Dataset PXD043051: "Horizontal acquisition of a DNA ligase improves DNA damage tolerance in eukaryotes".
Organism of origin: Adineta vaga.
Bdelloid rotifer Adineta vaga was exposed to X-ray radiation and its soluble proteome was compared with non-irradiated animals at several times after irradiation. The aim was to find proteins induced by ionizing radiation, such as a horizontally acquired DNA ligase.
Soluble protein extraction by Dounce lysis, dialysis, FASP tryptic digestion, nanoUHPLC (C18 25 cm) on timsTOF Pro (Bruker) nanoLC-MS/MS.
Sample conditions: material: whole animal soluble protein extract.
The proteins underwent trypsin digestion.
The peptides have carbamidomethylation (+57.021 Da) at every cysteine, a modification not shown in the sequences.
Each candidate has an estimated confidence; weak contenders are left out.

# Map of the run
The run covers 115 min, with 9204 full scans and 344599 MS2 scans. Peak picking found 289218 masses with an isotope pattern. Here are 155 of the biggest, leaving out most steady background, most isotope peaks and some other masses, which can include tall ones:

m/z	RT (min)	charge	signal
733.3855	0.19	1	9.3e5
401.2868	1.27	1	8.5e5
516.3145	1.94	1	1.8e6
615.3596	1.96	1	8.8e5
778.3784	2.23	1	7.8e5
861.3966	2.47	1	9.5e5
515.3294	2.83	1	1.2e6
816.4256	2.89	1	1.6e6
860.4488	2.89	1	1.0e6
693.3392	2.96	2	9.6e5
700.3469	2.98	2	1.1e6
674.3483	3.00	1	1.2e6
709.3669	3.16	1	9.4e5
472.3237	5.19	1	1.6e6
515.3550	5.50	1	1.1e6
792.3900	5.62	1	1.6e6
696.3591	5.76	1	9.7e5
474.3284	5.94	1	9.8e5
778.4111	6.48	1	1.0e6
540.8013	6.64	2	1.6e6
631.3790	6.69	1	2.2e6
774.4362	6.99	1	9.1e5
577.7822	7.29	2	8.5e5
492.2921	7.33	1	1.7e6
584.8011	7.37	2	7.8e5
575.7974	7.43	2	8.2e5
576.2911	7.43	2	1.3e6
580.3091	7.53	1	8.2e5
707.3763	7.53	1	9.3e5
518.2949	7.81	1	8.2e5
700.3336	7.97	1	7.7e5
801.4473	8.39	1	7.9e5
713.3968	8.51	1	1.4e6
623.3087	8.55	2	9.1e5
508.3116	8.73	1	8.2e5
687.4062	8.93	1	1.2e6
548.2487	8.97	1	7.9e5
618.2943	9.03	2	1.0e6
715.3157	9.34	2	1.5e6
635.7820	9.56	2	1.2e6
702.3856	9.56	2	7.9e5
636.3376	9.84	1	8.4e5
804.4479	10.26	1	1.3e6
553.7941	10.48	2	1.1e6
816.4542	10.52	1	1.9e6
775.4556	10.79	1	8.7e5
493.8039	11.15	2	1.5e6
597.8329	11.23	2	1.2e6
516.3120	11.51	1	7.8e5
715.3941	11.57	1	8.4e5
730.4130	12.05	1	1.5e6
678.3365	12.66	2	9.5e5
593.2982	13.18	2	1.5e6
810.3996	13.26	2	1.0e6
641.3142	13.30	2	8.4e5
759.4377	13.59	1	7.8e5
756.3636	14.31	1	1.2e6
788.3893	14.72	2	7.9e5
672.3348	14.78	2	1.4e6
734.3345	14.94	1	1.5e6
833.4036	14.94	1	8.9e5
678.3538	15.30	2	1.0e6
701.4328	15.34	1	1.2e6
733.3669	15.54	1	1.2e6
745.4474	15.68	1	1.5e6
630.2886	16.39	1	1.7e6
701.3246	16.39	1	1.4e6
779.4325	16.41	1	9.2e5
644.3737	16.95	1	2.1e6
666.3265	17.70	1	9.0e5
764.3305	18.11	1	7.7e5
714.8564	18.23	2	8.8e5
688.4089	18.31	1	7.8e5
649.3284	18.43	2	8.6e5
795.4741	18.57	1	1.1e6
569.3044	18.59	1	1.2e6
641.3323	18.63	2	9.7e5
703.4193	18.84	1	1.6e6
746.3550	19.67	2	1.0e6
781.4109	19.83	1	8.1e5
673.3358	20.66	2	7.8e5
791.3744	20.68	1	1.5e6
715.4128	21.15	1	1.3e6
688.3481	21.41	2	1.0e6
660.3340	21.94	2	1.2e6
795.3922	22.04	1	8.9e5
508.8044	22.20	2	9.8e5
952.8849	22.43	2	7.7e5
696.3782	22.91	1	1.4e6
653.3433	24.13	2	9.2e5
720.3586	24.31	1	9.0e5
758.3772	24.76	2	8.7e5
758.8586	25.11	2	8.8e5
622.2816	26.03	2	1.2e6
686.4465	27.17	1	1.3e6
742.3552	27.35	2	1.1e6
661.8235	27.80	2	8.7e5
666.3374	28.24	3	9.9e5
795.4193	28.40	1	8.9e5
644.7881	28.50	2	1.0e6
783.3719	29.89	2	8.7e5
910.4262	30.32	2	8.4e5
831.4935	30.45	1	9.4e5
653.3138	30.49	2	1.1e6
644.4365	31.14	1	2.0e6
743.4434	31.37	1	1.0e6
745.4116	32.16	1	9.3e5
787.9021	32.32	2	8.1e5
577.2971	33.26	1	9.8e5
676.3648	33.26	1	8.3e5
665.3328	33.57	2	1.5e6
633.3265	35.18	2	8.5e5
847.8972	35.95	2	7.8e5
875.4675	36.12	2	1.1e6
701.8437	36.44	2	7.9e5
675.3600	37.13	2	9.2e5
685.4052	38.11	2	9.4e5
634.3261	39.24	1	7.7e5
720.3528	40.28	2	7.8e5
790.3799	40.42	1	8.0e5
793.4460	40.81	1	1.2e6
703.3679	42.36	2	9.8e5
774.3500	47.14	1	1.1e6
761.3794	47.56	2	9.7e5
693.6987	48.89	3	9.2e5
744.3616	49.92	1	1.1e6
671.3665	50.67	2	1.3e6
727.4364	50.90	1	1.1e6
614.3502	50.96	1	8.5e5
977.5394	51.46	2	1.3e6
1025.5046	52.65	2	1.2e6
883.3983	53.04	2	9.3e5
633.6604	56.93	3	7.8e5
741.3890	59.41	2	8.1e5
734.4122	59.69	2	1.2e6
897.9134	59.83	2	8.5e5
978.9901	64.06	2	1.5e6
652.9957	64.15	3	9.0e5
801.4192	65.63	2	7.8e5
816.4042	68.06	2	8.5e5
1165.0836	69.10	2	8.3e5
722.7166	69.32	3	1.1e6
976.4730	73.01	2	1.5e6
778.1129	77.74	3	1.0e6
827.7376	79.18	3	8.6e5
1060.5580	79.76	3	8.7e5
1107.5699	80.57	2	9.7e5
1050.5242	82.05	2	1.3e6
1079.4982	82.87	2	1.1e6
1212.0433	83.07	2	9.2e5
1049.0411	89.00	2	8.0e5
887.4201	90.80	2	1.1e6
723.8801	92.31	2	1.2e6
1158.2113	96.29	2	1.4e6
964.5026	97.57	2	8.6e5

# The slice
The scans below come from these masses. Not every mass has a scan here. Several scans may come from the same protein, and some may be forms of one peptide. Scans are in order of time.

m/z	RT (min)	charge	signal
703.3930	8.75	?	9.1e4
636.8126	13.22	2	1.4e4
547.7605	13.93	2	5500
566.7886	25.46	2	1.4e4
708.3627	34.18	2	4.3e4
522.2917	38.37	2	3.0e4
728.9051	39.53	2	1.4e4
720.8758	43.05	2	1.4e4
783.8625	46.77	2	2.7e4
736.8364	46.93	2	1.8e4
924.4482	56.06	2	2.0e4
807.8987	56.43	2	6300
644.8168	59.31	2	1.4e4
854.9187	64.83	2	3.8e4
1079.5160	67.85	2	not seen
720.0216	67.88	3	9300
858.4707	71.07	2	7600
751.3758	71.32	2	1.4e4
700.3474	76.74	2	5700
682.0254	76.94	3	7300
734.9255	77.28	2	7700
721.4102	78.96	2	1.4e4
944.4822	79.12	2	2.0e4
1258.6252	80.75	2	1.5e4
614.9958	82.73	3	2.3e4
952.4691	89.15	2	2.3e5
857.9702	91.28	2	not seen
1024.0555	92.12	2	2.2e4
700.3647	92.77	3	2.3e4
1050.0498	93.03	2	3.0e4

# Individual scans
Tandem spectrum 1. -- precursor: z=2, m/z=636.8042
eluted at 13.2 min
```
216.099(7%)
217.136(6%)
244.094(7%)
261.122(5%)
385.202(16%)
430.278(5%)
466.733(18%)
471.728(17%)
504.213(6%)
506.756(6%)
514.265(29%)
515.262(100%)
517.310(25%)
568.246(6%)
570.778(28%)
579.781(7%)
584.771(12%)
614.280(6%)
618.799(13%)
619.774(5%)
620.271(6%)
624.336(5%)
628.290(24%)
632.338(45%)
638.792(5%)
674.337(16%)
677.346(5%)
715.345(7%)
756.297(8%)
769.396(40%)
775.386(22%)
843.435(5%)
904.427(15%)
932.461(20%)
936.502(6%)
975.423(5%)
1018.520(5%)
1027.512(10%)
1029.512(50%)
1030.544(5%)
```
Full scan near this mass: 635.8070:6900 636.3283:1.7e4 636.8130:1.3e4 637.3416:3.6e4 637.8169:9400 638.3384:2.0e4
Marked peaks: [(216.099, "a2"), (244.094, "b2"), (261.122, "int PY"), (385.202, "y7++"), (430.278, "y4"), (466.733, "y8++"), (504.213, "b4"), (515.262, "y9++"), (517.310, "y5"), (570.778, "y10-H2O++"), (579.781, "y10++"), (628.290, "precursor-NH3++"), (632.338, "y6"), (756.297, "b6"), (769.396, "y7"), (932.461, "y8"), (1029.512, "y9")]
Candidate: NEPYHDSALAR
P(correct): 99%
Source protein: Phosphatidylinositol 3-kinase (EDS130_LOCUS16911, A0A813PN55, Adineta ricciae)

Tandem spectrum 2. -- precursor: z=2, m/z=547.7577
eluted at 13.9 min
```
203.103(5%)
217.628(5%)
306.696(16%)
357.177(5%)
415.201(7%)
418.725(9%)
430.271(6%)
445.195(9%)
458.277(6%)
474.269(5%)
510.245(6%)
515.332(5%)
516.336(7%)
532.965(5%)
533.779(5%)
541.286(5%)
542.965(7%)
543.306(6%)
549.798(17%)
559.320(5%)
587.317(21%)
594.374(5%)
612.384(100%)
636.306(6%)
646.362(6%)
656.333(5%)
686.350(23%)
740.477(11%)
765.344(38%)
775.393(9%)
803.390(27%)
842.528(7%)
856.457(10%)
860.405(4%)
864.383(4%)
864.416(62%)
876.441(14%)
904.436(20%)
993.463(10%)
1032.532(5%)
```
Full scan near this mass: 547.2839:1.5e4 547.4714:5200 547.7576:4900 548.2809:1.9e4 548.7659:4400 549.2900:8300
Marked peaks: [(203.103, "a2"), (357.177, "int VEQ"), (636.306, "y5"), (765.344, "y6"), (864.416, "y7"), (993.463, "y8")]
Candidate: TEVEQMTEK
P(correct): 85%
Source protein: Nucleoprotein TPR (XAT740_LOCUS21007, A0A814SYC3, Adineta ricciae)

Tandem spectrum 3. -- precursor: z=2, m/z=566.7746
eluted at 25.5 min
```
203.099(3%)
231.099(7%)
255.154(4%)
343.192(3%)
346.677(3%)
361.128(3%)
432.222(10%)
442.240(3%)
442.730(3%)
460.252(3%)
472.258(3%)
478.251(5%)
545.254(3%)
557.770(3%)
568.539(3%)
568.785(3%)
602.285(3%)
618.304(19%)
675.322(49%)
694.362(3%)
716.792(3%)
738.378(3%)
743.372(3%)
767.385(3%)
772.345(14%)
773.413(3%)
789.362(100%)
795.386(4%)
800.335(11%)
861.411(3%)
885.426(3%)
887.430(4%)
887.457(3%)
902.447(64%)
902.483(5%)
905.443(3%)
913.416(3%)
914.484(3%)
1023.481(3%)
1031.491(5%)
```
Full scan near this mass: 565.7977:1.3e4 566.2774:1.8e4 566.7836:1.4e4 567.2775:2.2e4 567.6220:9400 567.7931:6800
Marked peaks: [(203.099, "a2"), (231.099, "b2"), (432.222, "y3"), (442.730, "y7-H2O++"), (557.770, "precursor-H2O++"), (618.304, "y4"), (675.322, "y5"), (772.345, "y6-NH3"), (789.362, "y6"), (885.426, "y7-NH3"), (902.447, "y7"), (1031.491, "y8")]
Candidate: TEINGWQER
P(correct): 99%
Source protein: Nucleoprotein TPR (XAT740_LOCUS21007, A0A814SYC3, Adineta ricciae)

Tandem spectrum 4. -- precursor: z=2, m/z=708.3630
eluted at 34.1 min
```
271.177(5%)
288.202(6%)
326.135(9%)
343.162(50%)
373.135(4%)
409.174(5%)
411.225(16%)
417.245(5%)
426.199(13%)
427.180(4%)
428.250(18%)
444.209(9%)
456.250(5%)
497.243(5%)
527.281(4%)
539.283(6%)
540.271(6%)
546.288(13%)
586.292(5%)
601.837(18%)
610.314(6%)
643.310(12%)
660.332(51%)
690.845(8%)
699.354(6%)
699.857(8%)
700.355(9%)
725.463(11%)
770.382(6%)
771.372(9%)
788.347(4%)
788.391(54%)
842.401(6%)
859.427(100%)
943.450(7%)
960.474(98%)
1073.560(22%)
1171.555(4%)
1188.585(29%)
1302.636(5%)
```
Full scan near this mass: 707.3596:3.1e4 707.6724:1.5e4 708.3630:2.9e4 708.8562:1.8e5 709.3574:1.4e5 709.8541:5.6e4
Marked peaks: [(271.177, "y2-NH3"), (288.202, "y2"), (326.135, "b3-NH3"), (343.162, "b3"), (373.135, "int NEQ(deam)"), (417.245, "y3"), (428.250, "a4"), (444.209, "int NDLT"), (456.250, "b4"), (539.283, "b5-H2O"), (540.271, "b5-NH3"), (546.288, "y4"), (610.314, "b6-H2O"), (643.310, "y5-NH3"), (660.332, "y5"), (699.354, "precursor-H2O++"), (699.857, "precursor-H2O++ iso1"), (700.355, "precursor-H2O++ iso2"), (770.382, "y6-H2O"), (788.391, "y6"), (842.401, "y7-NH3"), (859.427, "y7"), (943.450, "y8-NH3"), (960.474, "y8"), (1073.560, "y9"), (1171.555, "y10-NH3"), (1188.585, "y10"), (1302.636, "y11")]
Candidate: LNDLTAQNEQ(deam)LR
P(correct): 99%
Source protein: Nucleoprotein TPR (XAT740_LOCUS21007, A0A814SYC3, Adineta ricciae)

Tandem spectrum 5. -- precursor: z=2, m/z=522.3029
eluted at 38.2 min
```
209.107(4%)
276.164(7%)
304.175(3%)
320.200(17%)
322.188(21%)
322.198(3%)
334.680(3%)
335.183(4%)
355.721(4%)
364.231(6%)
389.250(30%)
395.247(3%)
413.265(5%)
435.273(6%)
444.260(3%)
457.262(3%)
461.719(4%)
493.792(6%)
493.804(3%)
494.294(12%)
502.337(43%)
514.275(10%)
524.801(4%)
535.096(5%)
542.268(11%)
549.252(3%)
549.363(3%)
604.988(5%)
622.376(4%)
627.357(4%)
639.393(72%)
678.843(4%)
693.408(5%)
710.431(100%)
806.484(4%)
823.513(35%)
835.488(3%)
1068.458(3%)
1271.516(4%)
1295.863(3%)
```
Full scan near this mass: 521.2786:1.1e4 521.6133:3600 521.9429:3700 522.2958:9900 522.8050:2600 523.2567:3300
Marked peaks: [(276.164, "y2"), (320.200, "y5++"), (322.188, "int LAH"), (355.721, "y6++"), (364.231, "int HLL"), (389.250, "y3"), (435.273, "int LAHL"), (493.792, "y8++"), (502.337, "y4"), (514.275, "a5"), (542.268, "b5"), (639.393, "y5"), (693.408, "y6-NH3"), (710.431, "y6"), (806.484, "y7-NH3"), (823.513, "y7")]
Candidate: GYLAHLLTR
P(correct): 99%
Source protein: Phosphatidylinositol 3-kinase (EDS130_LOCUS16911, A0A813PN55, Adineta ricciae)

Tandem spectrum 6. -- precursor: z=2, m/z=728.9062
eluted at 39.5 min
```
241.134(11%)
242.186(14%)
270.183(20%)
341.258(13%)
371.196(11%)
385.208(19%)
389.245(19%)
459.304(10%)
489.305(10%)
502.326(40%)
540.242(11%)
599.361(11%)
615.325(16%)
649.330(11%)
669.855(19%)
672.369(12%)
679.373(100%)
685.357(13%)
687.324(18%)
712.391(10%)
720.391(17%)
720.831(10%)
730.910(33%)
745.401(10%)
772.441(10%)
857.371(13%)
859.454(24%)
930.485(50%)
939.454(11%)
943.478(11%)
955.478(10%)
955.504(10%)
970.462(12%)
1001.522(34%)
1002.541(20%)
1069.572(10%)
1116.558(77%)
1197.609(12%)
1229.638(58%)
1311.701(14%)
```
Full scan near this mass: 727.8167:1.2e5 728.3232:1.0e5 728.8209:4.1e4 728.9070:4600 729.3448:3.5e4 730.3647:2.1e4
Marked peaks: [(242.186, "y2-H2O"), (341.258, "b3"), (371.196, "int LDAA"), (389.245, "y3"), (502.326, "y4"), (615.325, "y11++"), (679.373, "y12++"), (712.391, "b7"), (720.391, "precursor-NH3++"), (745.401, "y6"), (859.454, "y7"), (930.485, "y8"), (955.478, "b9"), (1001.522, "y9"), (1116.558, "y10"), (1197.609, "b11"), (1229.638, "y11")]
Candidate: VKLDAANNELELK
P(correct): 99%
Source protein: Nucleoprotein TPR (XAT740_LOCUS21007, A0A814SYC3, Adineta ricciae)

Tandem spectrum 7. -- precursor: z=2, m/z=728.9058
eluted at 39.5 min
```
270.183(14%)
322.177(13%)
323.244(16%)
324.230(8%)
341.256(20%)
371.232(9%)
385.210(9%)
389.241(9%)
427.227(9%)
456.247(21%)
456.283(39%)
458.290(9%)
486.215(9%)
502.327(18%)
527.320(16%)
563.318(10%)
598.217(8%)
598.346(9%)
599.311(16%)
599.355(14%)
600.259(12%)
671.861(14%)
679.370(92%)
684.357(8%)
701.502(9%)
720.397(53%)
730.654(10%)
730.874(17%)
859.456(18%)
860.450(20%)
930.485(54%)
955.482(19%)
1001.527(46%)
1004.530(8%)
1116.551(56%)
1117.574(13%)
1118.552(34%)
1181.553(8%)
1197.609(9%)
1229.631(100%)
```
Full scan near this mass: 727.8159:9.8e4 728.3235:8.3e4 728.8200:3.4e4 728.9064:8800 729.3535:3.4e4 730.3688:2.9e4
Same precursor as scan 6 and at about the same time. The peaks in common include that scan's y3, y4, y7, y8, y9, y10, y11 and y12++.
Marked peaks: [(323.244, "b3-H2O"), (324.230, "b3-NH3"), (341.256, "b3"), (371.232, "y3-H2O"), (389.241, "y3"), (456.283, "b4"), (502.327, "y4"), (527.320, "b5"), (598.346, "b6"), (599.311, "b11++"), (679.370, "y12++"), (720.397, "precursor-NH3++"), (859.456, "y7"), (930.485, "y8"), (955.482, "b9"), (1001.527, "y9"), (1116.551, "y10"), (1197.609, "b11"), (1229.631, "y11")]
Candidate: VKLDAANNELELK
P(correct): 99%
Source protein: Nucleoprotein TPR (XAT740_LOCUS21007, A0A814SYC3, Adineta ricciae)

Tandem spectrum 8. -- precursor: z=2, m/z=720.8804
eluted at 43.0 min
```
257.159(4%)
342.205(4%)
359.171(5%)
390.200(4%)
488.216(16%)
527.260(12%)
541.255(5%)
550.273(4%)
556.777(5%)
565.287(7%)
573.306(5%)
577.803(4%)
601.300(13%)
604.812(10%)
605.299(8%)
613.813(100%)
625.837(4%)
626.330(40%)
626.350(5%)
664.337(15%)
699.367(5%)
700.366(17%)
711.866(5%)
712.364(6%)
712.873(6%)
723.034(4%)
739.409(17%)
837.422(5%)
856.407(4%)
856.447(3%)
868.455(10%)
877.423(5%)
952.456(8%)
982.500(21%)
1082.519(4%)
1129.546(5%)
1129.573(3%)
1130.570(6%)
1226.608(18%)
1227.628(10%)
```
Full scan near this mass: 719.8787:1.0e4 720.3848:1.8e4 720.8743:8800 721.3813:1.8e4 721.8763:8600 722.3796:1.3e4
Marked peaks: [(257.159, "y2-H2O"), (342.205, "int ELV"), (359.171, "int PFN"), (390.200, "y3"), (488.216, "int PFNE"), (527.260, "y4"), (556.777, "y9-NH3++"), (565.287, "y9++"), (573.306, "b5"), (601.300, "int PFNEL"), (604.812, "y10-H2O++"), (605.299, "y10-NH3++"), (613.813, "y10++"), (626.330, "y5"), (664.337, "y11++"), (700.366, "int PFNELV"), (712.364, "precursor-NH3++"), (739.409, "y6"), (868.455, "y7"), (982.500, "y8"), (1129.573, "y9"), (1226.608, "y10")]
Candidate: LTPFNELVHDQK
P(correct): 99%
Source protein: Phosphatidylinositol 3-kinase (EDS130_LOCUS16911, A0A813PN55, Adineta ricciae)

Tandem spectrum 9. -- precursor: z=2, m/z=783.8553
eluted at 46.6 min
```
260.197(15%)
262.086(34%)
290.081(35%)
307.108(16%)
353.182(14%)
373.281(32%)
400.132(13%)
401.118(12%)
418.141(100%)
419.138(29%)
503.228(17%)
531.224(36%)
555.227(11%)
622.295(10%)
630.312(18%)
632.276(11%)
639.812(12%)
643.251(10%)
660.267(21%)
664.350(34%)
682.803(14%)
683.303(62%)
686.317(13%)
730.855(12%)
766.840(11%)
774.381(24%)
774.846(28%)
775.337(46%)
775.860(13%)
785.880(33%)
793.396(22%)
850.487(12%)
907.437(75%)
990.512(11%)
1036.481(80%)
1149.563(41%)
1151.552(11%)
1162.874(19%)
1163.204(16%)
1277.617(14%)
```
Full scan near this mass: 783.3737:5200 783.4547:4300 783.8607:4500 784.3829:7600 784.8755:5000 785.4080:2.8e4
Marked peaks: [(260.197, "y2"), (262.086, "a2"), (290.081, "b2"), (373.281, "y3"), (400.132, "b3-H2O"), (418.141, "b3"), (503.228, "a4"), (531.224, "b4"), (630.312, "y10-H2O++"), (632.276, "a5"), (660.267, "b5"), (664.350, "y5"), (774.846, "precursor-H2O++"), (775.337, "precursor-NH3++"), (793.396, "y6"), (907.437, "y7"), (1036.481, "y8"), (1149.563, "y9"), (1277.617, "y10")]
Candidate: CEQLENECMLLK
P(correct): 99%
Source protein: Nucleoprotein TPR (XAT740_LOCUS21007, A0A814SYC3, Adineta ricciae)

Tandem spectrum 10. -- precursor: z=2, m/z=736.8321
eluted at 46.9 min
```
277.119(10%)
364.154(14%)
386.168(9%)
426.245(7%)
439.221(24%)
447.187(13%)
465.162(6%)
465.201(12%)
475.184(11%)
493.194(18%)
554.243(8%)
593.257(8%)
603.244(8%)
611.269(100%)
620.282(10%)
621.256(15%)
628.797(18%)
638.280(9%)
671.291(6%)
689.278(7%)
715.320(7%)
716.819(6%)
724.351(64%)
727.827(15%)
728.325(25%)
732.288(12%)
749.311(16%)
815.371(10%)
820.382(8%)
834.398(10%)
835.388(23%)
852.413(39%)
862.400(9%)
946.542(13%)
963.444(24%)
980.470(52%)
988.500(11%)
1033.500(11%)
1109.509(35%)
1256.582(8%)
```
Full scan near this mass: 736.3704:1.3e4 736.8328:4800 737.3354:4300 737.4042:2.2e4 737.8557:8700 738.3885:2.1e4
Marked peaks: [(277.119, "int FE"), (364.154, "b3"), (386.168, "int EQQ"), (439.221, "y3"), (465.162, "int GDYE"), (465.201, "a4"), (475.184, "b4-H2O"), (493.194, "b4"), (554.243, "y4"), (593.257, "y5-H2O"), (603.244, "b5-H2O"), (611.269, "y5"), (620.282, "y10-NH3++"), (621.256, "b5"), (628.797, "y10++"), (724.351, "y6"), (727.827, "precursor-H2O++"), (728.325, "precursor-NH3++"), (732.288, "b6-NH3"), (749.311, "b6"), (834.398, "y7-H2O"), (835.388, "y7-NH3"), (852.413, "y7"), (862.400, "b7"), (963.444, "y8-NH3"), (980.470, "y8"), (1109.509, "y9"), (1256.582, "y10")]
Candidate: TDFEQQLGDYEK
P(correct): 99%
Source protein: Nucleoprotein TPR (XAT740_LOCUS21007, A0A814SYC3, Adineta ricciae)

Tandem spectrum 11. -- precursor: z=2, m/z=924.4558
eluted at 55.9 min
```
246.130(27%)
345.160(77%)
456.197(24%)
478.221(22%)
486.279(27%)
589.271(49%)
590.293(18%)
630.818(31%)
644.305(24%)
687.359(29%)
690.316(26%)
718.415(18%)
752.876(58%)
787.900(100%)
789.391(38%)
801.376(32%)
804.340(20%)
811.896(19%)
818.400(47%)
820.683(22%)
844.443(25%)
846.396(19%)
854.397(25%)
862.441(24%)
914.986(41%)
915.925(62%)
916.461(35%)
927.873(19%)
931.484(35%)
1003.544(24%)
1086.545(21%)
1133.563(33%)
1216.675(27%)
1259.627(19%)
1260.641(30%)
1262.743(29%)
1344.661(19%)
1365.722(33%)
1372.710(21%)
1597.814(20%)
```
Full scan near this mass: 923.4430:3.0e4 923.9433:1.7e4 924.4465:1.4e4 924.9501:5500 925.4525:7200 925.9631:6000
Marked peaks: [(246.130, "a2"), (345.160, "b3"), (690.316, "y5"), (787.900, "y13++"), (801.376, "y6-NH3"), (818.400, "y6"), (844.443, "y14++"), (846.396, "b7"), (915.925, "precursor-NH3++"), (931.484, "y7"), (1259.627, "y10"), (1372.710, "y11")]
Candidate: CLAMIQEAIKQEEER
P(correct): 65%
Close rivals: CIAMIQEAIKQEEER 35%
The I/L forms fit the peaks equally well.
Source protein: Phosphatidylinositol 3-kinase (EDS130_LOCUS16911, A0A813PN55, Adineta ricciae)

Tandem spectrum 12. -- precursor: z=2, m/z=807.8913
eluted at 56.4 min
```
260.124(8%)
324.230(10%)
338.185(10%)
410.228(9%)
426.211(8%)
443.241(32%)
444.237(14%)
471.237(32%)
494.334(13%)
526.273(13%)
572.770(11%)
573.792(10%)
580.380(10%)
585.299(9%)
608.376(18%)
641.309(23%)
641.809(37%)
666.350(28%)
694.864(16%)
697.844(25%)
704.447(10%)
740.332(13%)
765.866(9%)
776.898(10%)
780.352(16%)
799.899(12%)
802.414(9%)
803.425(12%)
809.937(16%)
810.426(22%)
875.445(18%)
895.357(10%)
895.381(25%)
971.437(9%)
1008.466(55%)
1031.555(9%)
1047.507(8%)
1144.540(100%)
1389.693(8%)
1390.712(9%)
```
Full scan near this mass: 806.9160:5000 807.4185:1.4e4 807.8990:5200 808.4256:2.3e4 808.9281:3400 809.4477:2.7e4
Marked peaks: [(338.185, "y2"), (443.241, "a4"), (471.237, "b4"), (572.770, "y9++"), (641.309, "y10++"), (641.809, "y10++ iso1"), (697.844, "y11++"), (740.332, "b7"), (875.445, "y6"), (1047.507, "y8"), (1144.540, "y9")]
Candidate: GYLHPGDLNYFYR
P(correct): 99%
Source protein: EF-hand domain-containing protein (EDS130_LOCUS35852, A0A814ELA4, Adineta ricciae)

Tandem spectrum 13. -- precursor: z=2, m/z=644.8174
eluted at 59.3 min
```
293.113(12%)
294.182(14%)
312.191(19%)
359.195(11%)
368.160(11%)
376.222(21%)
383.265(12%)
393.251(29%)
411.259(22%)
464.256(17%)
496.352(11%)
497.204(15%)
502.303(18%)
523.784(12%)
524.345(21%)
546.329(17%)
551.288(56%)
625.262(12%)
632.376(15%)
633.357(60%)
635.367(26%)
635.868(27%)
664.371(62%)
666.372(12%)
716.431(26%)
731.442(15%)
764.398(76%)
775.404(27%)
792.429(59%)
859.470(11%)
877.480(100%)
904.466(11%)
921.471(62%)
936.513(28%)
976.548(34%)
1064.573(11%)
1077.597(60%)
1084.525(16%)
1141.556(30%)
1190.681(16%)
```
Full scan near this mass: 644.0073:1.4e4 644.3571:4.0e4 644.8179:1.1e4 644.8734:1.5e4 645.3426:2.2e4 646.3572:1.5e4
Marked peaks: [(368.160, "b3"), (464.256, "y4"), (497.204, "b4"), (551.288, "y5"), (625.262, "b5"), (664.371, "y6"), (775.404, "y7-NH3"), (792.429, "y7"), (921.471, "y8"), (1084.525, "y9"), (1141.556, "y10")]
Candidate: FGYEQLSSMVK
P(correct): 99%
Source protein: Nucleoprotein TPR (XAT740_LOCUS21007, A0A814SYC3, Adineta ricciae)

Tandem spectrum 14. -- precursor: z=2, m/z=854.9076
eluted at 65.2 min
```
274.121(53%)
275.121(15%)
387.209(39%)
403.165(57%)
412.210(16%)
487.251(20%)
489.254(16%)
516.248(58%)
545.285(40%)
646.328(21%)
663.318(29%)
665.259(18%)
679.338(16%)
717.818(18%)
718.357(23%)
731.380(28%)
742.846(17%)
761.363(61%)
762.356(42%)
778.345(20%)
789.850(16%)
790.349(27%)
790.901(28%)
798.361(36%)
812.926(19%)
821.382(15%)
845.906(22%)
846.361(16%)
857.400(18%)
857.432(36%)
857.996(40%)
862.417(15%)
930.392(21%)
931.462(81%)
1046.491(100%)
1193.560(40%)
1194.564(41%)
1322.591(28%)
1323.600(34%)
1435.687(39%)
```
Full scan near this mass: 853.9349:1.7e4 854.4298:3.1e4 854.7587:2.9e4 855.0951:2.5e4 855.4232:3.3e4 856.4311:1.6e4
Marked peaks: [(274.121, "b2"), (387.209, "b3"), (403.165, "int CLE"), (516.248, "b4"), (545.285, "y4"), (646.328, "y5"), (663.318, "b5"), (718.357, "y12++"), (761.363, "y6"), (778.345, "b6"), (789.850, "y13-NH3++"), (790.349, "y13-NH3++ iso1"), (798.361, "y13++"), (845.906, "precursor-H2O++"), (931.462, "y8"), (1046.491, "y9"), (1193.560, "y10"), (1194.564, "y10 iso1"), (1322.591, "y11"), (1323.600, "y11 iso1"), (1435.687, "y12")]
Candidate: ICLEFN(deam)GIDTFHNK
P(correct): 99%
Source protein: RWD domain-containing protein (EDS130_LOCUS13012, A0A814DZ27, Adineta ricciae)

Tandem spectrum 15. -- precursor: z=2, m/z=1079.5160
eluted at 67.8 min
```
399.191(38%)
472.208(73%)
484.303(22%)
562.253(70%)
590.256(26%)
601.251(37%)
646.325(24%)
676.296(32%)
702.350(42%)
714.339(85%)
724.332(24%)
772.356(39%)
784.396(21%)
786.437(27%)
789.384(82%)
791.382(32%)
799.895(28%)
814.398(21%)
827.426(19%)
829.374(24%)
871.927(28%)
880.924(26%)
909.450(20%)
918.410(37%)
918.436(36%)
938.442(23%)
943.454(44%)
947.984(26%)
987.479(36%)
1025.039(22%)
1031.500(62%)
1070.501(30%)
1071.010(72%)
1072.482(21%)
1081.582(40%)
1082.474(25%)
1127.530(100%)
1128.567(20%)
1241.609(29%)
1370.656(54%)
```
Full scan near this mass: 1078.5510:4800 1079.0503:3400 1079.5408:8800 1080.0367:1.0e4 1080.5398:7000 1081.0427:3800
Marked peaks: [(399.191, "b4"), (472.208, "y3"), (562.253, "b5"), (601.251, "y4"), (676.296, "b6"), (702.350, "int PVDYNI"), (714.339, "y5"), (772.356, "b7-NH3"), (789.384, "b7"), (829.374, "y6"), (871.927, "y14-NH3++"), (918.410, "b8"), (987.479, "y16++"), (1031.500, "b9"), (1070.501, "y8"), (1071.010, "precursor-NH3++"), (1127.530, "y9")]
Candidate: SPVDYNIELGQLDLEHCR
P(correct): 99%
Source protein: Phosphatidylinositol 3-kinase (EDS130_LOCUS16911, A0A813PN55, Adineta ricciae)

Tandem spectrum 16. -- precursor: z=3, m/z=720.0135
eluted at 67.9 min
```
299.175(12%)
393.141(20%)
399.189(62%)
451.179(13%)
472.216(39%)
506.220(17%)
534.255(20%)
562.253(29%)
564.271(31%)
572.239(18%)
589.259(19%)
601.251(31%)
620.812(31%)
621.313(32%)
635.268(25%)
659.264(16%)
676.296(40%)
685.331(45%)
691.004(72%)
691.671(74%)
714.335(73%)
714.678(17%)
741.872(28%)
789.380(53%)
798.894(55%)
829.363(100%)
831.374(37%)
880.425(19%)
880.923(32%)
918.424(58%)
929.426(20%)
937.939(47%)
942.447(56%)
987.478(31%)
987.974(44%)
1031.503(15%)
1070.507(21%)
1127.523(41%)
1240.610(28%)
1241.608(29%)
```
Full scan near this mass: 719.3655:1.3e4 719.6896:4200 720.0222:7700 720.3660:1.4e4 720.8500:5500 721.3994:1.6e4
Same neutral mass as scan 15, in a different charge state and at about the same time. Shared peaks include that scan's b9, y3, y4, y5, y6, y8, y9 and y16++.
Marked peaks: [(393.141, "int DYN"), (399.189, "b4"), (472.216, "y3"), (534.255, "a5"), (562.253, "b5"), (564.271, "y9++"), (589.259, "int PVDYN"), (601.251, "y4"), (620.812, "y10++"), (621.313, "y10++ iso1"), (659.264, "b6-NH3"), (676.296, "b6"), (685.331, "y11++"), (691.004, "y17+++"), (714.335, "y5"), (741.872, "y12++"), (789.380, "b7"), (798.894, "y13++"), (829.363, "y6"), (880.425, "y14++"), (880.923, "y14++ iso1"), (918.424, "b8"), (929.426, "y15-NH3++"), (937.939, "y15++"), (942.447, "y7"), (987.478, "y16++"), (987.974, "y16++ iso1"), (1031.503, "b9"), (1070.507, "y8"), (1127.523, "y9"), (1240.610, "y10"), (1241.608, "y10 iso1")]
Candidate: SPVDYNIELGQLDLEHCR
P(correct): 95%
Source protein: Phosphatidylinositol 3-kinase (EDS130_LOCUS16911, A0A813PN55, Adineta ricciae)

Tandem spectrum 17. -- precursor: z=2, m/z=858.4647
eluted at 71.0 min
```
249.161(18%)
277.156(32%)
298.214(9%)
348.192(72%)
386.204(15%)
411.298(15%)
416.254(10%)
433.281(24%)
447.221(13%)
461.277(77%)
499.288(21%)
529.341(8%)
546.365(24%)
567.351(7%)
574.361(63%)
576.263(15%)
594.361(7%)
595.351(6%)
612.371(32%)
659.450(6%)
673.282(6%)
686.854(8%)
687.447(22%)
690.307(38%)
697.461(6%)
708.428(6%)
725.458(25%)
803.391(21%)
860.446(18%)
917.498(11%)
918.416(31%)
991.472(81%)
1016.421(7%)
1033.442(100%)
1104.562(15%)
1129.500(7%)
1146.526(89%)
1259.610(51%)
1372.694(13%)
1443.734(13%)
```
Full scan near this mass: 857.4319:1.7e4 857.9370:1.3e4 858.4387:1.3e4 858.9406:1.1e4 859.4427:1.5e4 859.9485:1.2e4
Marked peaks: [(499.288, "b5"), (594.361, "b6-H2O"), (595.351, "b6-NH3"), (612.371, "b6"), (697.461, "a7"), (708.428, "b7-NH3"), (725.458, "b7"), (991.472, "y9"), (1104.562, "y10")]
Candidate: ILSGQLIPAGEFDEVK
P(correct): 60%
Source protein: Phosphatidylinositol 3-kinase (EDS130_LOCUS16911, A0A813PN55, Adineta ricciae), if the peptide is right

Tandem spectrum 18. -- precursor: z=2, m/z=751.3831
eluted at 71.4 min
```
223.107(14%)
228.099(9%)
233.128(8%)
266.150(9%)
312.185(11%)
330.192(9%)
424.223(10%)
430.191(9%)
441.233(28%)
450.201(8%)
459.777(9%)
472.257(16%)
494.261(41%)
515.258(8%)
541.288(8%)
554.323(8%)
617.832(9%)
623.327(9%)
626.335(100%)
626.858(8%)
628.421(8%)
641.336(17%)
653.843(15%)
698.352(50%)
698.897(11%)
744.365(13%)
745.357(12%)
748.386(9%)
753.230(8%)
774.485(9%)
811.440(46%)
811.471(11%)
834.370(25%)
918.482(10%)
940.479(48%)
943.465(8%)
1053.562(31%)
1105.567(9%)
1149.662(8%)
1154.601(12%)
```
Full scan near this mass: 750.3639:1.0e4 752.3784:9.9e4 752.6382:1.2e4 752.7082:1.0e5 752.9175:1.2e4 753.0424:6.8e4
Marked peaks: [(223.107, "a2"), (441.233, "int PTIE"), (494.261, "y4"), (554.323, "int PTIEL"), (626.335, "y11++"), (641.336, "y5"), (698.352, "y6"), (811.440, "y7"), (940.479, "y8"), (1053.562, "y9"), (1105.567, "b10"), (1154.601, "y10")]
Candidate: SYPTIELGFPSYK
P(correct): 99%
Source protein: Phosphatidylinositol 3-kinase (EDS130_LOCUS16911, A0A813PN55, Adineta ricciae)

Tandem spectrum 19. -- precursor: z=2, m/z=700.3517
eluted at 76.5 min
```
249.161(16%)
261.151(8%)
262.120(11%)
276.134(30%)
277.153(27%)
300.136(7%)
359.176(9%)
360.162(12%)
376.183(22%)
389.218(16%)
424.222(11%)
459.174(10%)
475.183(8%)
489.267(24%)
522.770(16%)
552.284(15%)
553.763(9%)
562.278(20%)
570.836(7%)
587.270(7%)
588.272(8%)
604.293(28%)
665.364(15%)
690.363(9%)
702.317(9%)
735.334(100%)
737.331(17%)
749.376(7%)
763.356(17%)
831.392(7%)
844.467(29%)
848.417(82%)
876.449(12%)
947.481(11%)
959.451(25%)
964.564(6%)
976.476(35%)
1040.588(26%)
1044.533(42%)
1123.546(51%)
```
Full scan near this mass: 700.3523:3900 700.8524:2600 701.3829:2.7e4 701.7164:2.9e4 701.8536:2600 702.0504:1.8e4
Marked peaks: [(249.161, "a2"), (261.151, "y2"), (276.134, "int FQ"), (277.153, "b2"), (376.183, "y3"), (389.218, "int IFQ"), (424.222, "b3"), (475.183, "int MDID"), (489.267, "y4"), (552.284, "b4"), (553.763, "y9-NH3++"), (562.278, "y9++"), (587.270, "y5-NH3"), (604.293, "y5"), (665.364, "b5"), (735.334, "y6"), (831.392, "y7-NH3"), (848.417, "y7"), (959.451, "y8-NH3"), (976.476, "y8"), (1123.546, "y9")]
Candidate: YIFQIMDIDNK
P(correct): 99%
Source protein: EF-hand domain-containing protein (EDS130_LOCUS35852, A0A814ELA4, Adineta ricciae)

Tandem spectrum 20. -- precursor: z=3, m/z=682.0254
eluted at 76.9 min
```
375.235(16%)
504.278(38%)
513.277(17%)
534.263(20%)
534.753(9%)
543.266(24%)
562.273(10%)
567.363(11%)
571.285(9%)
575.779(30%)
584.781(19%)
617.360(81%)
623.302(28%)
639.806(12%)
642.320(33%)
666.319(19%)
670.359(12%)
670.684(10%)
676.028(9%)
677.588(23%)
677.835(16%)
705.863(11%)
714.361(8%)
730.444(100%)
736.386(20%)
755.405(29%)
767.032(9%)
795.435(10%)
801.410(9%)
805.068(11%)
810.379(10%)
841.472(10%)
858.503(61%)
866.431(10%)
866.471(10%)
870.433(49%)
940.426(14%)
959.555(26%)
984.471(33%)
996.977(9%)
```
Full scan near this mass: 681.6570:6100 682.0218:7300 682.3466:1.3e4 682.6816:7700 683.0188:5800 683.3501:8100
Marked peaks: [(375.235, "y3"), (504.278, "y4"), (513.277, "b4"), (534.263, "b9-H2O++"), (534.753, "b9-NH3++"), (543.266, "b9++"), (584.781, "b10-H2O++"), (617.360, "y5"), (642.320, "b5"), (676.028, "precursor-H2O+++"), (714.361, "b12++"), (730.444, "y6"), (755.405, "b6"), (841.472, "y7-NH3"), (858.503, "y7"), (870.433, "b7"), (959.555, "y8"), (984.471, "b8")]
Candidate: RLQDELDNTTQLLESIR
P(correct): 99%
Source protein: Nucleoprotein TPR (XAT740_LOCUS21007, A0A814SYC3, Adineta ricciae)

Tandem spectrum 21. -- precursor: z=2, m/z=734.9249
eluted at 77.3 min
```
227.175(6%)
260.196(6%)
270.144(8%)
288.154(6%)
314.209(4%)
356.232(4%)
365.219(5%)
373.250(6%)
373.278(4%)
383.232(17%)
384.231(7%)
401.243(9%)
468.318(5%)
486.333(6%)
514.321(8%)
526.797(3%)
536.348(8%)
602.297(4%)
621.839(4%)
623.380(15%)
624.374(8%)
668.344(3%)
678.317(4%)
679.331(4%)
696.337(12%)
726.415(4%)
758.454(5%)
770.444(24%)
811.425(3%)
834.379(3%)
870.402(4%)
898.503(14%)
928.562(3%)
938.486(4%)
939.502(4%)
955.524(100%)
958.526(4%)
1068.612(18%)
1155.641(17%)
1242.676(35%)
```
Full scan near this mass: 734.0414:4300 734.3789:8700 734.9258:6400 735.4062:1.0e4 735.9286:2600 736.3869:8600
Marked peaks: [(227.175, "b2"), (260.196, "y2"), (270.144, "int LSS-H2O"), (288.154, "int LSS"), (314.209, "b3"), (373.278, "y3"), (383.232, "b4-H2O"), (401.243, "b4"), (514.321, "b5"), (536.348, "y4"), (621.839, "y11++"), (623.380, "y5"), (726.415, "precursor-NH3++"), (770.444, "y6"), (898.503, "y7"), (938.486, "y8-NH3"), (955.524, "y8"), (1068.612, "y9"), (1155.641, "y10"), (1242.676, "y11")]
Candidate: ILSSIGQFSYILK
P(correct): 99%
Source protein: RWD domain-containing protein (EDS130_LOCUS13012, A0A814DZ27, Adineta ricciae)

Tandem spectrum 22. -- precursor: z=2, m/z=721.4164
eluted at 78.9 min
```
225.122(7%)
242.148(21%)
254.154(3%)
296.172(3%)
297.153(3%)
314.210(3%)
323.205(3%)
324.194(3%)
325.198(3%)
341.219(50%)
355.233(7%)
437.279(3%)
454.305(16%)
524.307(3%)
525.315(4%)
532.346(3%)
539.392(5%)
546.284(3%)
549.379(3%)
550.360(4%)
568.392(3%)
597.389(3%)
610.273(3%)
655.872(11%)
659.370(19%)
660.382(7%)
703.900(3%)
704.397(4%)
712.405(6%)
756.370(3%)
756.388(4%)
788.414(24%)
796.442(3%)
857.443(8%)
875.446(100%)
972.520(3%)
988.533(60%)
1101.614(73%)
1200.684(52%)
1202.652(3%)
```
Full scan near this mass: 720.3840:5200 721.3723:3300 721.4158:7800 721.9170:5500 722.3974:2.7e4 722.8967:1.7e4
Marked peaks: [(225.122, "b2-NH3"), (242.148, "b2"), (314.210, "int LLS"), (323.205, "b3-H2O"), (324.194, "b3-NH3"), (341.219, "b3"), (437.279, "b4-NH3"), (454.305, "b4"), (546.284, "y4"), (549.379, "b5-H2O"), (550.360, "b5-NH3"), (655.872, "y11-H2O++"), (659.370, "y5"), (712.405, "precursor-H2O++"), (788.414, "y6"), (857.443, "y7-H2O"), (875.446, "y7"), (988.533, "y8"), (1101.614, "y9"), (1200.684, "y10")]
Candidate: IQVLLSEIEELR
P(correct): 99%
Source protein: Nucleoprotein TPR (XAT740_LOCUS21007, A0A814SYC3, Adineta ricciae)

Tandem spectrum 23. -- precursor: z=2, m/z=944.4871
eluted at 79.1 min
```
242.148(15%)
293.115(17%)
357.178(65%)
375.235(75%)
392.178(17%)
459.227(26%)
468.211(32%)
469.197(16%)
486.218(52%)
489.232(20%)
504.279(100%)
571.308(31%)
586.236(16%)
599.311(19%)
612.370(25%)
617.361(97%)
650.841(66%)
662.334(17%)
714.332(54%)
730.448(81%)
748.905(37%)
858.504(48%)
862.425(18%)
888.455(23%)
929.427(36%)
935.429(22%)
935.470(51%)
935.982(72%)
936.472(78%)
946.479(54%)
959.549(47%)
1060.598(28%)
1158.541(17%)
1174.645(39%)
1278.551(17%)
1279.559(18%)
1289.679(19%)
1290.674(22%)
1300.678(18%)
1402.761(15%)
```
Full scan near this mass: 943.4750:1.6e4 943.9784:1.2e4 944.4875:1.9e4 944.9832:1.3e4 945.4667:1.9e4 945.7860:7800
Compared with scan 20, the neutral mass is about 156.09 Da lighter. Shared peaks include scan 20's y3, y4, y5, y6, y7 and y8. Moved by the same mass: scan 20's b4 to 357.178 (b3 here), b5 to 486.218 (b4 here), b6 to 599.311 (b5 here), b7 to 714.332 (b6 here).
Marked peaks: [(242.148, "b2"), (357.178, "b3"), (375.235, "y3"), (468.211, "b4-H2O"), (469.197, "b4-NH3"), (486.218, "b4"), (504.279, "y4"), (571.308, "a5"), (599.311, "b5"), (617.361, "y5"), (714.332, "b6"), (730.448, "y6"), (858.504, "y7"), (929.427, "b8"), (935.470, "precursor-H2O++"), (935.982, "precursor-NH3++"), (959.549, "y8"), (1060.598, "y9"), (1158.541, "b10"), (1174.645, "y10"), (1289.679, "y11"), (1290.674, "y11 iso1"), (1402.761, "y12")]
Candidate: LQDELDNTTQLLESIR
P(correct): 99%
Source protein: Nucleoprotein TPR (XAT740_LOCUS21007, A0A814SYC3, Adineta ricciae)

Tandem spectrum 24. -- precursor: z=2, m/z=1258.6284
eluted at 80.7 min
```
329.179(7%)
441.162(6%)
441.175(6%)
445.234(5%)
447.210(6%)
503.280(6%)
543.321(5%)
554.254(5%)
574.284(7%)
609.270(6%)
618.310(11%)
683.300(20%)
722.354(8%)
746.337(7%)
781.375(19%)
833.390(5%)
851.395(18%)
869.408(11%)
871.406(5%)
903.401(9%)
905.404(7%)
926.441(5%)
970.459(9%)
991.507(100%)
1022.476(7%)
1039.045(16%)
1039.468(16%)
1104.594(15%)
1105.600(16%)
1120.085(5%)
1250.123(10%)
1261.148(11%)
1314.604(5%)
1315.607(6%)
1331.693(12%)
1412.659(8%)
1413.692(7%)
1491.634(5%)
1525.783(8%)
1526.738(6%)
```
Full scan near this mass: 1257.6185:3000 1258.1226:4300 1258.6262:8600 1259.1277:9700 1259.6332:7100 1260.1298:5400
Marked peaks: [(441.175, "b3"), (503.280, "y4"), (554.254, "b4"), (618.310, "y5"), (683.300, "b5"), (746.337, "int PLYDEQ"), (781.375, "y6"), (851.395, "b7-H2O"), (869.408, "b7"), (970.459, "b8"), (991.507, "y8"), (1039.468, "b9-H2O"), (1104.594, "y9"), (1105.600, "y9 iso1"), (1120.085, "y20++"), (1250.123, "precursor-NH3++"), (1412.659, "b13"), (1525.783, "b14")]
Candidate: NYYLESVTSGAQVIPLYDEQVK
P(correct): 99%
Source protein: Phosphatidylinositol 3-kinase (EDS130_LOCUS16911, A0A813PN55, Adineta ricciae)

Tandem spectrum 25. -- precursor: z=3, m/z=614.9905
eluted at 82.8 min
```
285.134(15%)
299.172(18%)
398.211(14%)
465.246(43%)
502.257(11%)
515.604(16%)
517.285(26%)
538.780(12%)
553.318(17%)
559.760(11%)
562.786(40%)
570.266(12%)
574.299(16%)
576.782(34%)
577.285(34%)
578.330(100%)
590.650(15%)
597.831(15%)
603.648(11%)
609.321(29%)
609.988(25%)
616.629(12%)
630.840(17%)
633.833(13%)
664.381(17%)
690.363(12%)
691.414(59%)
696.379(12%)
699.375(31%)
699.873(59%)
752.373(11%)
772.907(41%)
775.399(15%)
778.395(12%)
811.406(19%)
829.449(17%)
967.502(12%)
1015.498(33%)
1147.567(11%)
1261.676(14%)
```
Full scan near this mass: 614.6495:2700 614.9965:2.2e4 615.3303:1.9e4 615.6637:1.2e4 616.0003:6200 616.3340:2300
Marked peaks: [(285.134, "int FH"), (299.172, "b3"), (465.246, "y4"), (515.604, "y13+++"), (574.299, "y10++"), (576.782, "b10++"), (577.285, "b10++ iso1"), (578.330, "y5"), (609.321, "precursor-NH3+++"), (630.840, "y11++"), (690.363, "y12-H2O++"), (691.414, "y6"), (696.379, "b6"), (699.375, "y12++"), (772.907, "y13++"), (775.399, "b14++"), (811.406, "b7"), (829.449, "y14++"), (1015.498, "b9")]
Candidate: GQLFHIDFGHILGNFK
P(correct): 99%
Source protein: Phosphatidylinositol 3-kinase (EDS130_LOCUS16911, A0A813PN55, Adineta ricciae)

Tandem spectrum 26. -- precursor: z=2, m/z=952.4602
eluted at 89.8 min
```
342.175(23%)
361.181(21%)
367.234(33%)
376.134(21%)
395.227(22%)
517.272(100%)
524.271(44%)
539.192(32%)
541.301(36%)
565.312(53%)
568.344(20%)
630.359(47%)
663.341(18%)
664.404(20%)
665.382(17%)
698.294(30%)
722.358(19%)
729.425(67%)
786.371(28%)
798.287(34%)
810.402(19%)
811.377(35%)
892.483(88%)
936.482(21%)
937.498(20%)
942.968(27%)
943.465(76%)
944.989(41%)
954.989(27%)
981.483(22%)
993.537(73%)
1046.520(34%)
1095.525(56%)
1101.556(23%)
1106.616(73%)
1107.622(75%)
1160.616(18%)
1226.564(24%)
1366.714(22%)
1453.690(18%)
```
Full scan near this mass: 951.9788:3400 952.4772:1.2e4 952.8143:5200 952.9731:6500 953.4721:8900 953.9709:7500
Marked peaks: [(361.181, "y3"), (376.134, "b4"), (517.272, "y5"), (539.192, "b5"), (630.359, "y6"), (729.425, "y7"), (798.287, "b7"), (892.483, "y8"), (943.465, "precursor-H2O++"), (993.537, "y9"), (1106.616, "y10"), (1107.622, "y10 iso1")]
Candidate: SCAGYCVLTYVLGVADR
P(correct): 65%
Close rivals: SCAGYCVITYVLGVADR 35%
The I/L forms fit the peaks equally well.
Source protein: Phosphatidylinositol 3-kinase (EDS130_LOCUS16911, A0A813PN55, Adineta ricciae)

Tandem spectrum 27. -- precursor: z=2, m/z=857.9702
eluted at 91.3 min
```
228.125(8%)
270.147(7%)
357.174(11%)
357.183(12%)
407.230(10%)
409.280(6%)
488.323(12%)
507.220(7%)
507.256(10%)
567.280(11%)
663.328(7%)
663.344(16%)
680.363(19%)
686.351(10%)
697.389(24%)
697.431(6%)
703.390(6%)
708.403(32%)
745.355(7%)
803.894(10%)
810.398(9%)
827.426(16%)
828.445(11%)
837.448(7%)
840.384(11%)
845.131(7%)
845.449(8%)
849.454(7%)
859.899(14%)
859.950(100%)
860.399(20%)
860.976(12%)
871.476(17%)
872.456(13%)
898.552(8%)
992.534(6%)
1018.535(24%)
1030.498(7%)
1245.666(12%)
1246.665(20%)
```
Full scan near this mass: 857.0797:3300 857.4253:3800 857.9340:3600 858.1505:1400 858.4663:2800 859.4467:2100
Marked peaks: [(357.174, "b3"), (488.323, "y4"), (567.280, "b5-NH3"), (680.363, "b6-NH3"), (697.389, "b6"), (708.403, "y6"), (827.426, "b7-NH3"), (849.454, "precursor-NH3++"), (871.476, "y7"), (1018.535, "y8"), (1245.666, "y10")]
Candidate: LNELNLFYGYLSLR
P(correct): 90%
Source protein: Phosphatidylinositol 3-kinase (EDS130_LOCUS16911, A0A813PN55, Adineta ricciae)

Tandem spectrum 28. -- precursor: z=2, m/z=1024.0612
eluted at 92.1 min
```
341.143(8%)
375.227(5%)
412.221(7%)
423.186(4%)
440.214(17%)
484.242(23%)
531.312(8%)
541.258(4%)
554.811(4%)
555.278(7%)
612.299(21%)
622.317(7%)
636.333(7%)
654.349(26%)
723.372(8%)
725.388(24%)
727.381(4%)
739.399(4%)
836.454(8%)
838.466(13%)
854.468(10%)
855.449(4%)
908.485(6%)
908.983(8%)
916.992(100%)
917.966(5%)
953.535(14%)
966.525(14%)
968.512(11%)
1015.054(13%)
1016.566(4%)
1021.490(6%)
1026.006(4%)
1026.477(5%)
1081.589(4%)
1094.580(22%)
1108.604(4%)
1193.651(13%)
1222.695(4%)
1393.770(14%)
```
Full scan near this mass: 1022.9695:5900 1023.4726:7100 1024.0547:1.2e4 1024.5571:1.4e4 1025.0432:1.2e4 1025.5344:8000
Marked peaks: [(440.214, "int PDQV"), (484.242, "y4"), (555.278, "b5"), (612.299, "y5"), (636.333, "b6-H2O"), (654.349, "b6"), (723.372, "b7-H2O"), (725.388, "y6"), (836.454, "b8-H2O"), (838.466, "y7"), (854.468, "b8"), (908.485, "y16-NH3++"), (908.983, "y16-NH3++ iso1"), (916.992, "y16++"), (953.535, "b9"), (966.525, "y8"), (1015.054, "precursor-H2O++"), (1081.589, "b10"), (1094.580, "y9"), (1193.651, "y10"), (1393.770, "y12")]
Candidate: LTPDQVSLVQQLLQSYSK
P(correct): 99%
Source protein: a variant or close relative of RWD domain-containing protein (EDS130_LOCUS13012, A0A814DZ27, Adineta ricciae)

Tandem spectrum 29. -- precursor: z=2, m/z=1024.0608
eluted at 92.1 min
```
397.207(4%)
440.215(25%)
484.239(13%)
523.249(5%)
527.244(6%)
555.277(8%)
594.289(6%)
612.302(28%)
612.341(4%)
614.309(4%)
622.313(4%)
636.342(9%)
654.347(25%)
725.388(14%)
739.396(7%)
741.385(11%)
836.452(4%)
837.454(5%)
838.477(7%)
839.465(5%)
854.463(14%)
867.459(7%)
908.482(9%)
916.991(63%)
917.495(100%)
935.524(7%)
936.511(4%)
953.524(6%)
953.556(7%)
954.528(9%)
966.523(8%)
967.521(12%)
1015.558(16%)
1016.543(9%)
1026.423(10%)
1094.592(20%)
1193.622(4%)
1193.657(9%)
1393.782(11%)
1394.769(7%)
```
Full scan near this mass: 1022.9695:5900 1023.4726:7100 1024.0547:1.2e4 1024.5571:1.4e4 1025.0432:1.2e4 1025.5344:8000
The same precursor as scan 28 and at about the same time. The peaks in common include that scan's y5, y6, y7, y8, y9, y10, y12 and y16++.
Marked peaks: [(397.207, "y3"), (440.215, "int PDQV"), (484.239, "y4"), (527.244, "int PDQVS"), (555.277, "b5"), (594.289, "y5-H2O"), (612.302, "y5"), (636.342, "b6-H2O"), (654.347, "b6"), (725.388, "y6"), (741.385, "b7"), (836.452, "b8-H2O"), (838.477, "y7"), (854.463, "b8"), (908.482, "y16-NH3++"), (916.991, "y16++"), (917.495, "y16++ iso1"), (935.524, "b9-H2O"), (936.511, "b9-NH3"), (953.524, "b9"), (966.523, "y8"), (967.521, "y17++"), (1015.558, "precursor-NH3++"), (1094.592, "y9"), (1193.657, "y10"), (1393.782, "y12")]
Candidate: LTPDQVSLVQQLLQSYSK
P(correct): 99%
Source protein: a variant or close relative of RWD domain-containing protein (EDS130_LOCUS13012, A0A814DZ27, Adineta ricciae)

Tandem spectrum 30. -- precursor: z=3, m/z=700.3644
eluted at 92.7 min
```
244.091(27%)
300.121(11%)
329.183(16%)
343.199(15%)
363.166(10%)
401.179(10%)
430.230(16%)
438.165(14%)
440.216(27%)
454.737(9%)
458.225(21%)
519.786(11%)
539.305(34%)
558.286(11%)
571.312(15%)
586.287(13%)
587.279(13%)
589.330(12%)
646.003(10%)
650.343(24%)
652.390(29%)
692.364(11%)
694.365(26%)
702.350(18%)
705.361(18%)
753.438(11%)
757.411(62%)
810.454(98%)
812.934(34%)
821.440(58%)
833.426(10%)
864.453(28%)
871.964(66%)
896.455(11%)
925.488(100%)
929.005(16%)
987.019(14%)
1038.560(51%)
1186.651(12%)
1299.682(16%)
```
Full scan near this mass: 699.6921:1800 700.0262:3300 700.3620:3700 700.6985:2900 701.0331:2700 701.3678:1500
Marked peaks: [(244.091, "b3"), (329.183, "int LTN"), (343.199, "int LTQ"), (363.166, "int TNF"), (430.230, "a5"), (440.216, "b5-H2O"), (454.737, "y8-NH3++"), (458.225, "b5"), (519.786, "y9++"), (539.305, "y4"), (558.286, "a6"), (586.287, "b6"), (650.343, "y11++"), (652.390, "y5"), (694.365, "precursor-H2O+++"), (753.438, "y6"), (757.411, "y13++"), (810.454, "y7"), (812.934, "y14-NH3++"), (821.440, "y14++"), (871.964, "y15++"), (896.455, "b9-H2O"), (925.488, "y8"), (1299.682, "y11")]
Candidate: GADLTQLTNFLDGTLNHIR
P(correct): 99%
Source protein: Nucleoprotein TPR (XAT740_LOCUS21007, A0A814SYC3, Adineta ricciae)

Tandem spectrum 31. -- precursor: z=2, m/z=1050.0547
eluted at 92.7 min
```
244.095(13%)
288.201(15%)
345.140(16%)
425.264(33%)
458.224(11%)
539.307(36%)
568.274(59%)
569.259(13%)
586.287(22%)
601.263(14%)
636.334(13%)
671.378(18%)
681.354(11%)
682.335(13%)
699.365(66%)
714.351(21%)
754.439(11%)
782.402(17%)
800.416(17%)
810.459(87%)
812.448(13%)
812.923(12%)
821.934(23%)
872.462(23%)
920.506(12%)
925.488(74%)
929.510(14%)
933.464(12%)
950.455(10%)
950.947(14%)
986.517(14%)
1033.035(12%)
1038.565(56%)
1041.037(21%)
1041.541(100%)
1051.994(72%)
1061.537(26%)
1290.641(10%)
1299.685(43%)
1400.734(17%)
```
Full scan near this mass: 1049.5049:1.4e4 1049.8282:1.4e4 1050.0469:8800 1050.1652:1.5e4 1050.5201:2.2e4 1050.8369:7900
Same neutral mass as scan 30, in a different charge state and at about the same time. The peaks in common include scan 30's b3, b5, b6, y4, y7, y8 and y11.
Marked peaks: [(244.095, "b3"), (288.201, "y2"), (425.264, "y3"), (458.224, "b5"), (539.307, "y4"), (568.274, "b6-H2O"), (569.259, "b6-NH3"), (586.287, "b6"), (671.378, "a7"), (681.354, "b7-H2O"), (682.335, "b7-NH3"), (699.365, "b7"), (782.402, "b8-H2O"), (800.416, "b8"), (810.459, "y7"), (812.448, "y14-H2O++"), (812.923, "y14-NH3++"), (925.488, "y8"), (1038.565, "y9"), (1041.037, "precursor-H2O++"), (1041.541, "precursor-NH3++"), (1061.537, "b10"), (1299.685, "y11"), (1400.734, "y12")]
Candidate: GADLTQLTNFLDGTLNHIR
P(correct): 99%
Source protein: Nucleoprotein TPR (XAT740_LOCUS21007, A0A814SYC3, Adineta ricciae)

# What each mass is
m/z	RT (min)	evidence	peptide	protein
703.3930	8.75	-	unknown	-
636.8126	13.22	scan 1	NEPYHDSALAR	Phosphatidylinositol 3-kinase (A0A813PN55)
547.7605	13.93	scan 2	TEVEQMTEK	Nucleoprotein TPR (A0A814SYC3)
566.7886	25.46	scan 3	TEINGWQER	Nucleoprotein TPR (A0A814SYC3)
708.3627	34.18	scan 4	LNDLTAQNEQ(deam)LR	Nucleoprotein TPR (A0A814SYC3)
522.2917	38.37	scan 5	GYLAHLLTR	Phosphatidylinositol 3-kinase (A0A813PN55)
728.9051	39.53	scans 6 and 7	VKLDAANNELELK	Nucleoprotein TPR (A0A814SYC3)
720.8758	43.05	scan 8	LTPFNELVHDQK	Phosphatidylinositol 3-kinase (A0A813PN55)
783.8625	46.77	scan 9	CEQLENECMLLK	Nucleoprotein TPR (A0A814SYC3)
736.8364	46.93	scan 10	TDFEQQLGDYEK	Nucleoprotein TPR (A0A814SYC3)
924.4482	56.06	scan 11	CLAMIQEAIKQEEER (I or L uncertain)	Phosphatidylinositol 3-kinase (A0A813PN55)
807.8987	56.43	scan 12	GYLHPGDLNYFYR	EF-hand domain-containing protein (A0A814ELA4)
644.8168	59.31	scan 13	FGYEQLSSMVK	Nucleoprotein TPR (A0A814SYC3)
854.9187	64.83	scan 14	ICLEFN(deam)GIDTFHNK	RWD domain-containing protein (A0A814DZ27)
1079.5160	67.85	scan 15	SPVDYNIELGQLDLEHCR	Phosphatidylinositol 3-kinase (A0A813PN55)
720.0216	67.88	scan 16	SPVDYNIELGQLDLEHCR	Phosphatidylinositol 3-kinase (A0A813PN55)
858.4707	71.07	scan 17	ILSGQLIPAGEFDEVK (uncertain)	Phosphatidylinositol 3-kinase (A0A813PN55), if the peptide is right
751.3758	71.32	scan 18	SYPTIELGFPSYK	Phosphatidylinositol 3-kinase (A0A813PN55)
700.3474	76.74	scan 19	YIFQIMDIDNK	EF-hand domain-containing protein (A0A814ELA4)
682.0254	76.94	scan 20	RLQDELDNTTQLLESIR	Nucleoprotein TPR (A0A814SYC3)
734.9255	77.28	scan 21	ILSSIGQFSYILK	RWD domain-containing protein (A0A814DZ27)
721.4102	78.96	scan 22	IQVLLSEIEELR	Nucleoprotein TPR (A0A814SYC3)
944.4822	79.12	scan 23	LQDELDNTTQLLESIR	Nucleoprotein TPR (A0A814SYC3)
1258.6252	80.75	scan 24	NYYLESVTSGAQVIPLYDEQVK	Phosphatidylinositol 3-kinase (A0A813PN55)
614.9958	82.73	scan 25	GQLFHIDFGHILGNFK	Phosphatidylinositol 3-kinase (A0A813PN55)
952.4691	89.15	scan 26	SCAGYCVLTYVLGVADR (I or L uncertain)	Phosphatidylinositol 3-kinase (A0A813PN55)
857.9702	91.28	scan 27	LNELNLFYGYLSLR	Phosphatidylinositol 3-kinase (A0A813PN55)
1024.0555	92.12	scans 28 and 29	LTPDQVSLVQQLLQSYSK	a variant or close relative of RWD domain-containing protein (A0A814DZ27)
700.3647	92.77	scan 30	GADLTQLTNFLDGTLNHIR	Nucleoprotein TPR (A0A814SYC3)
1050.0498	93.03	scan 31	GADLTQLTNFLDGTLNHIR	Nucleoprotein TPR (A0A814SYC3)

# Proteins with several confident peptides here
- Scans 1, 5, 8, 11, 15, 16, 18, 24, 25, 26 and 27: 10 peptides of Phosphatidylinositol 3-kinase (EDS130_LOCUS16911, A0A813PN55, Adineta ricciae). These scans cover residues 43-90, 297-311, 481-493, 647-657, 738-746, 758-775, 906-922 and 933-948 of its 1074 residues. Scan 17 may belong here too.
- Scans 2, 3, 4, 6, 7, 9, 10, 13, 20, 22, 23, 30 and 31: 11 peptides of Nucleoprotein TPR (XAT740_LOCUS21007, A0A814SYC3, Adineta ricciae). These scans cover residues 11-27, 30-48, 89-99, 168-179, 353-361, 381-389, 439-450, 485-496, 567-578 and 585-597 of its 1479 residues.
- Scans 12 and 19: 2 peptides of EF-hand domain-containing protein (EDS130_LOCUS35852, A0A814ELA4, Adineta ricciae). These scans cover residues 717-740 of its 823 residues.
- Scans 14, 21, 28 and 29: 3 peptides of RWD domain-containing protein (EDS130_LOCUS13012, A0A814DZ27, Adineta ricciae) or of its close relatives.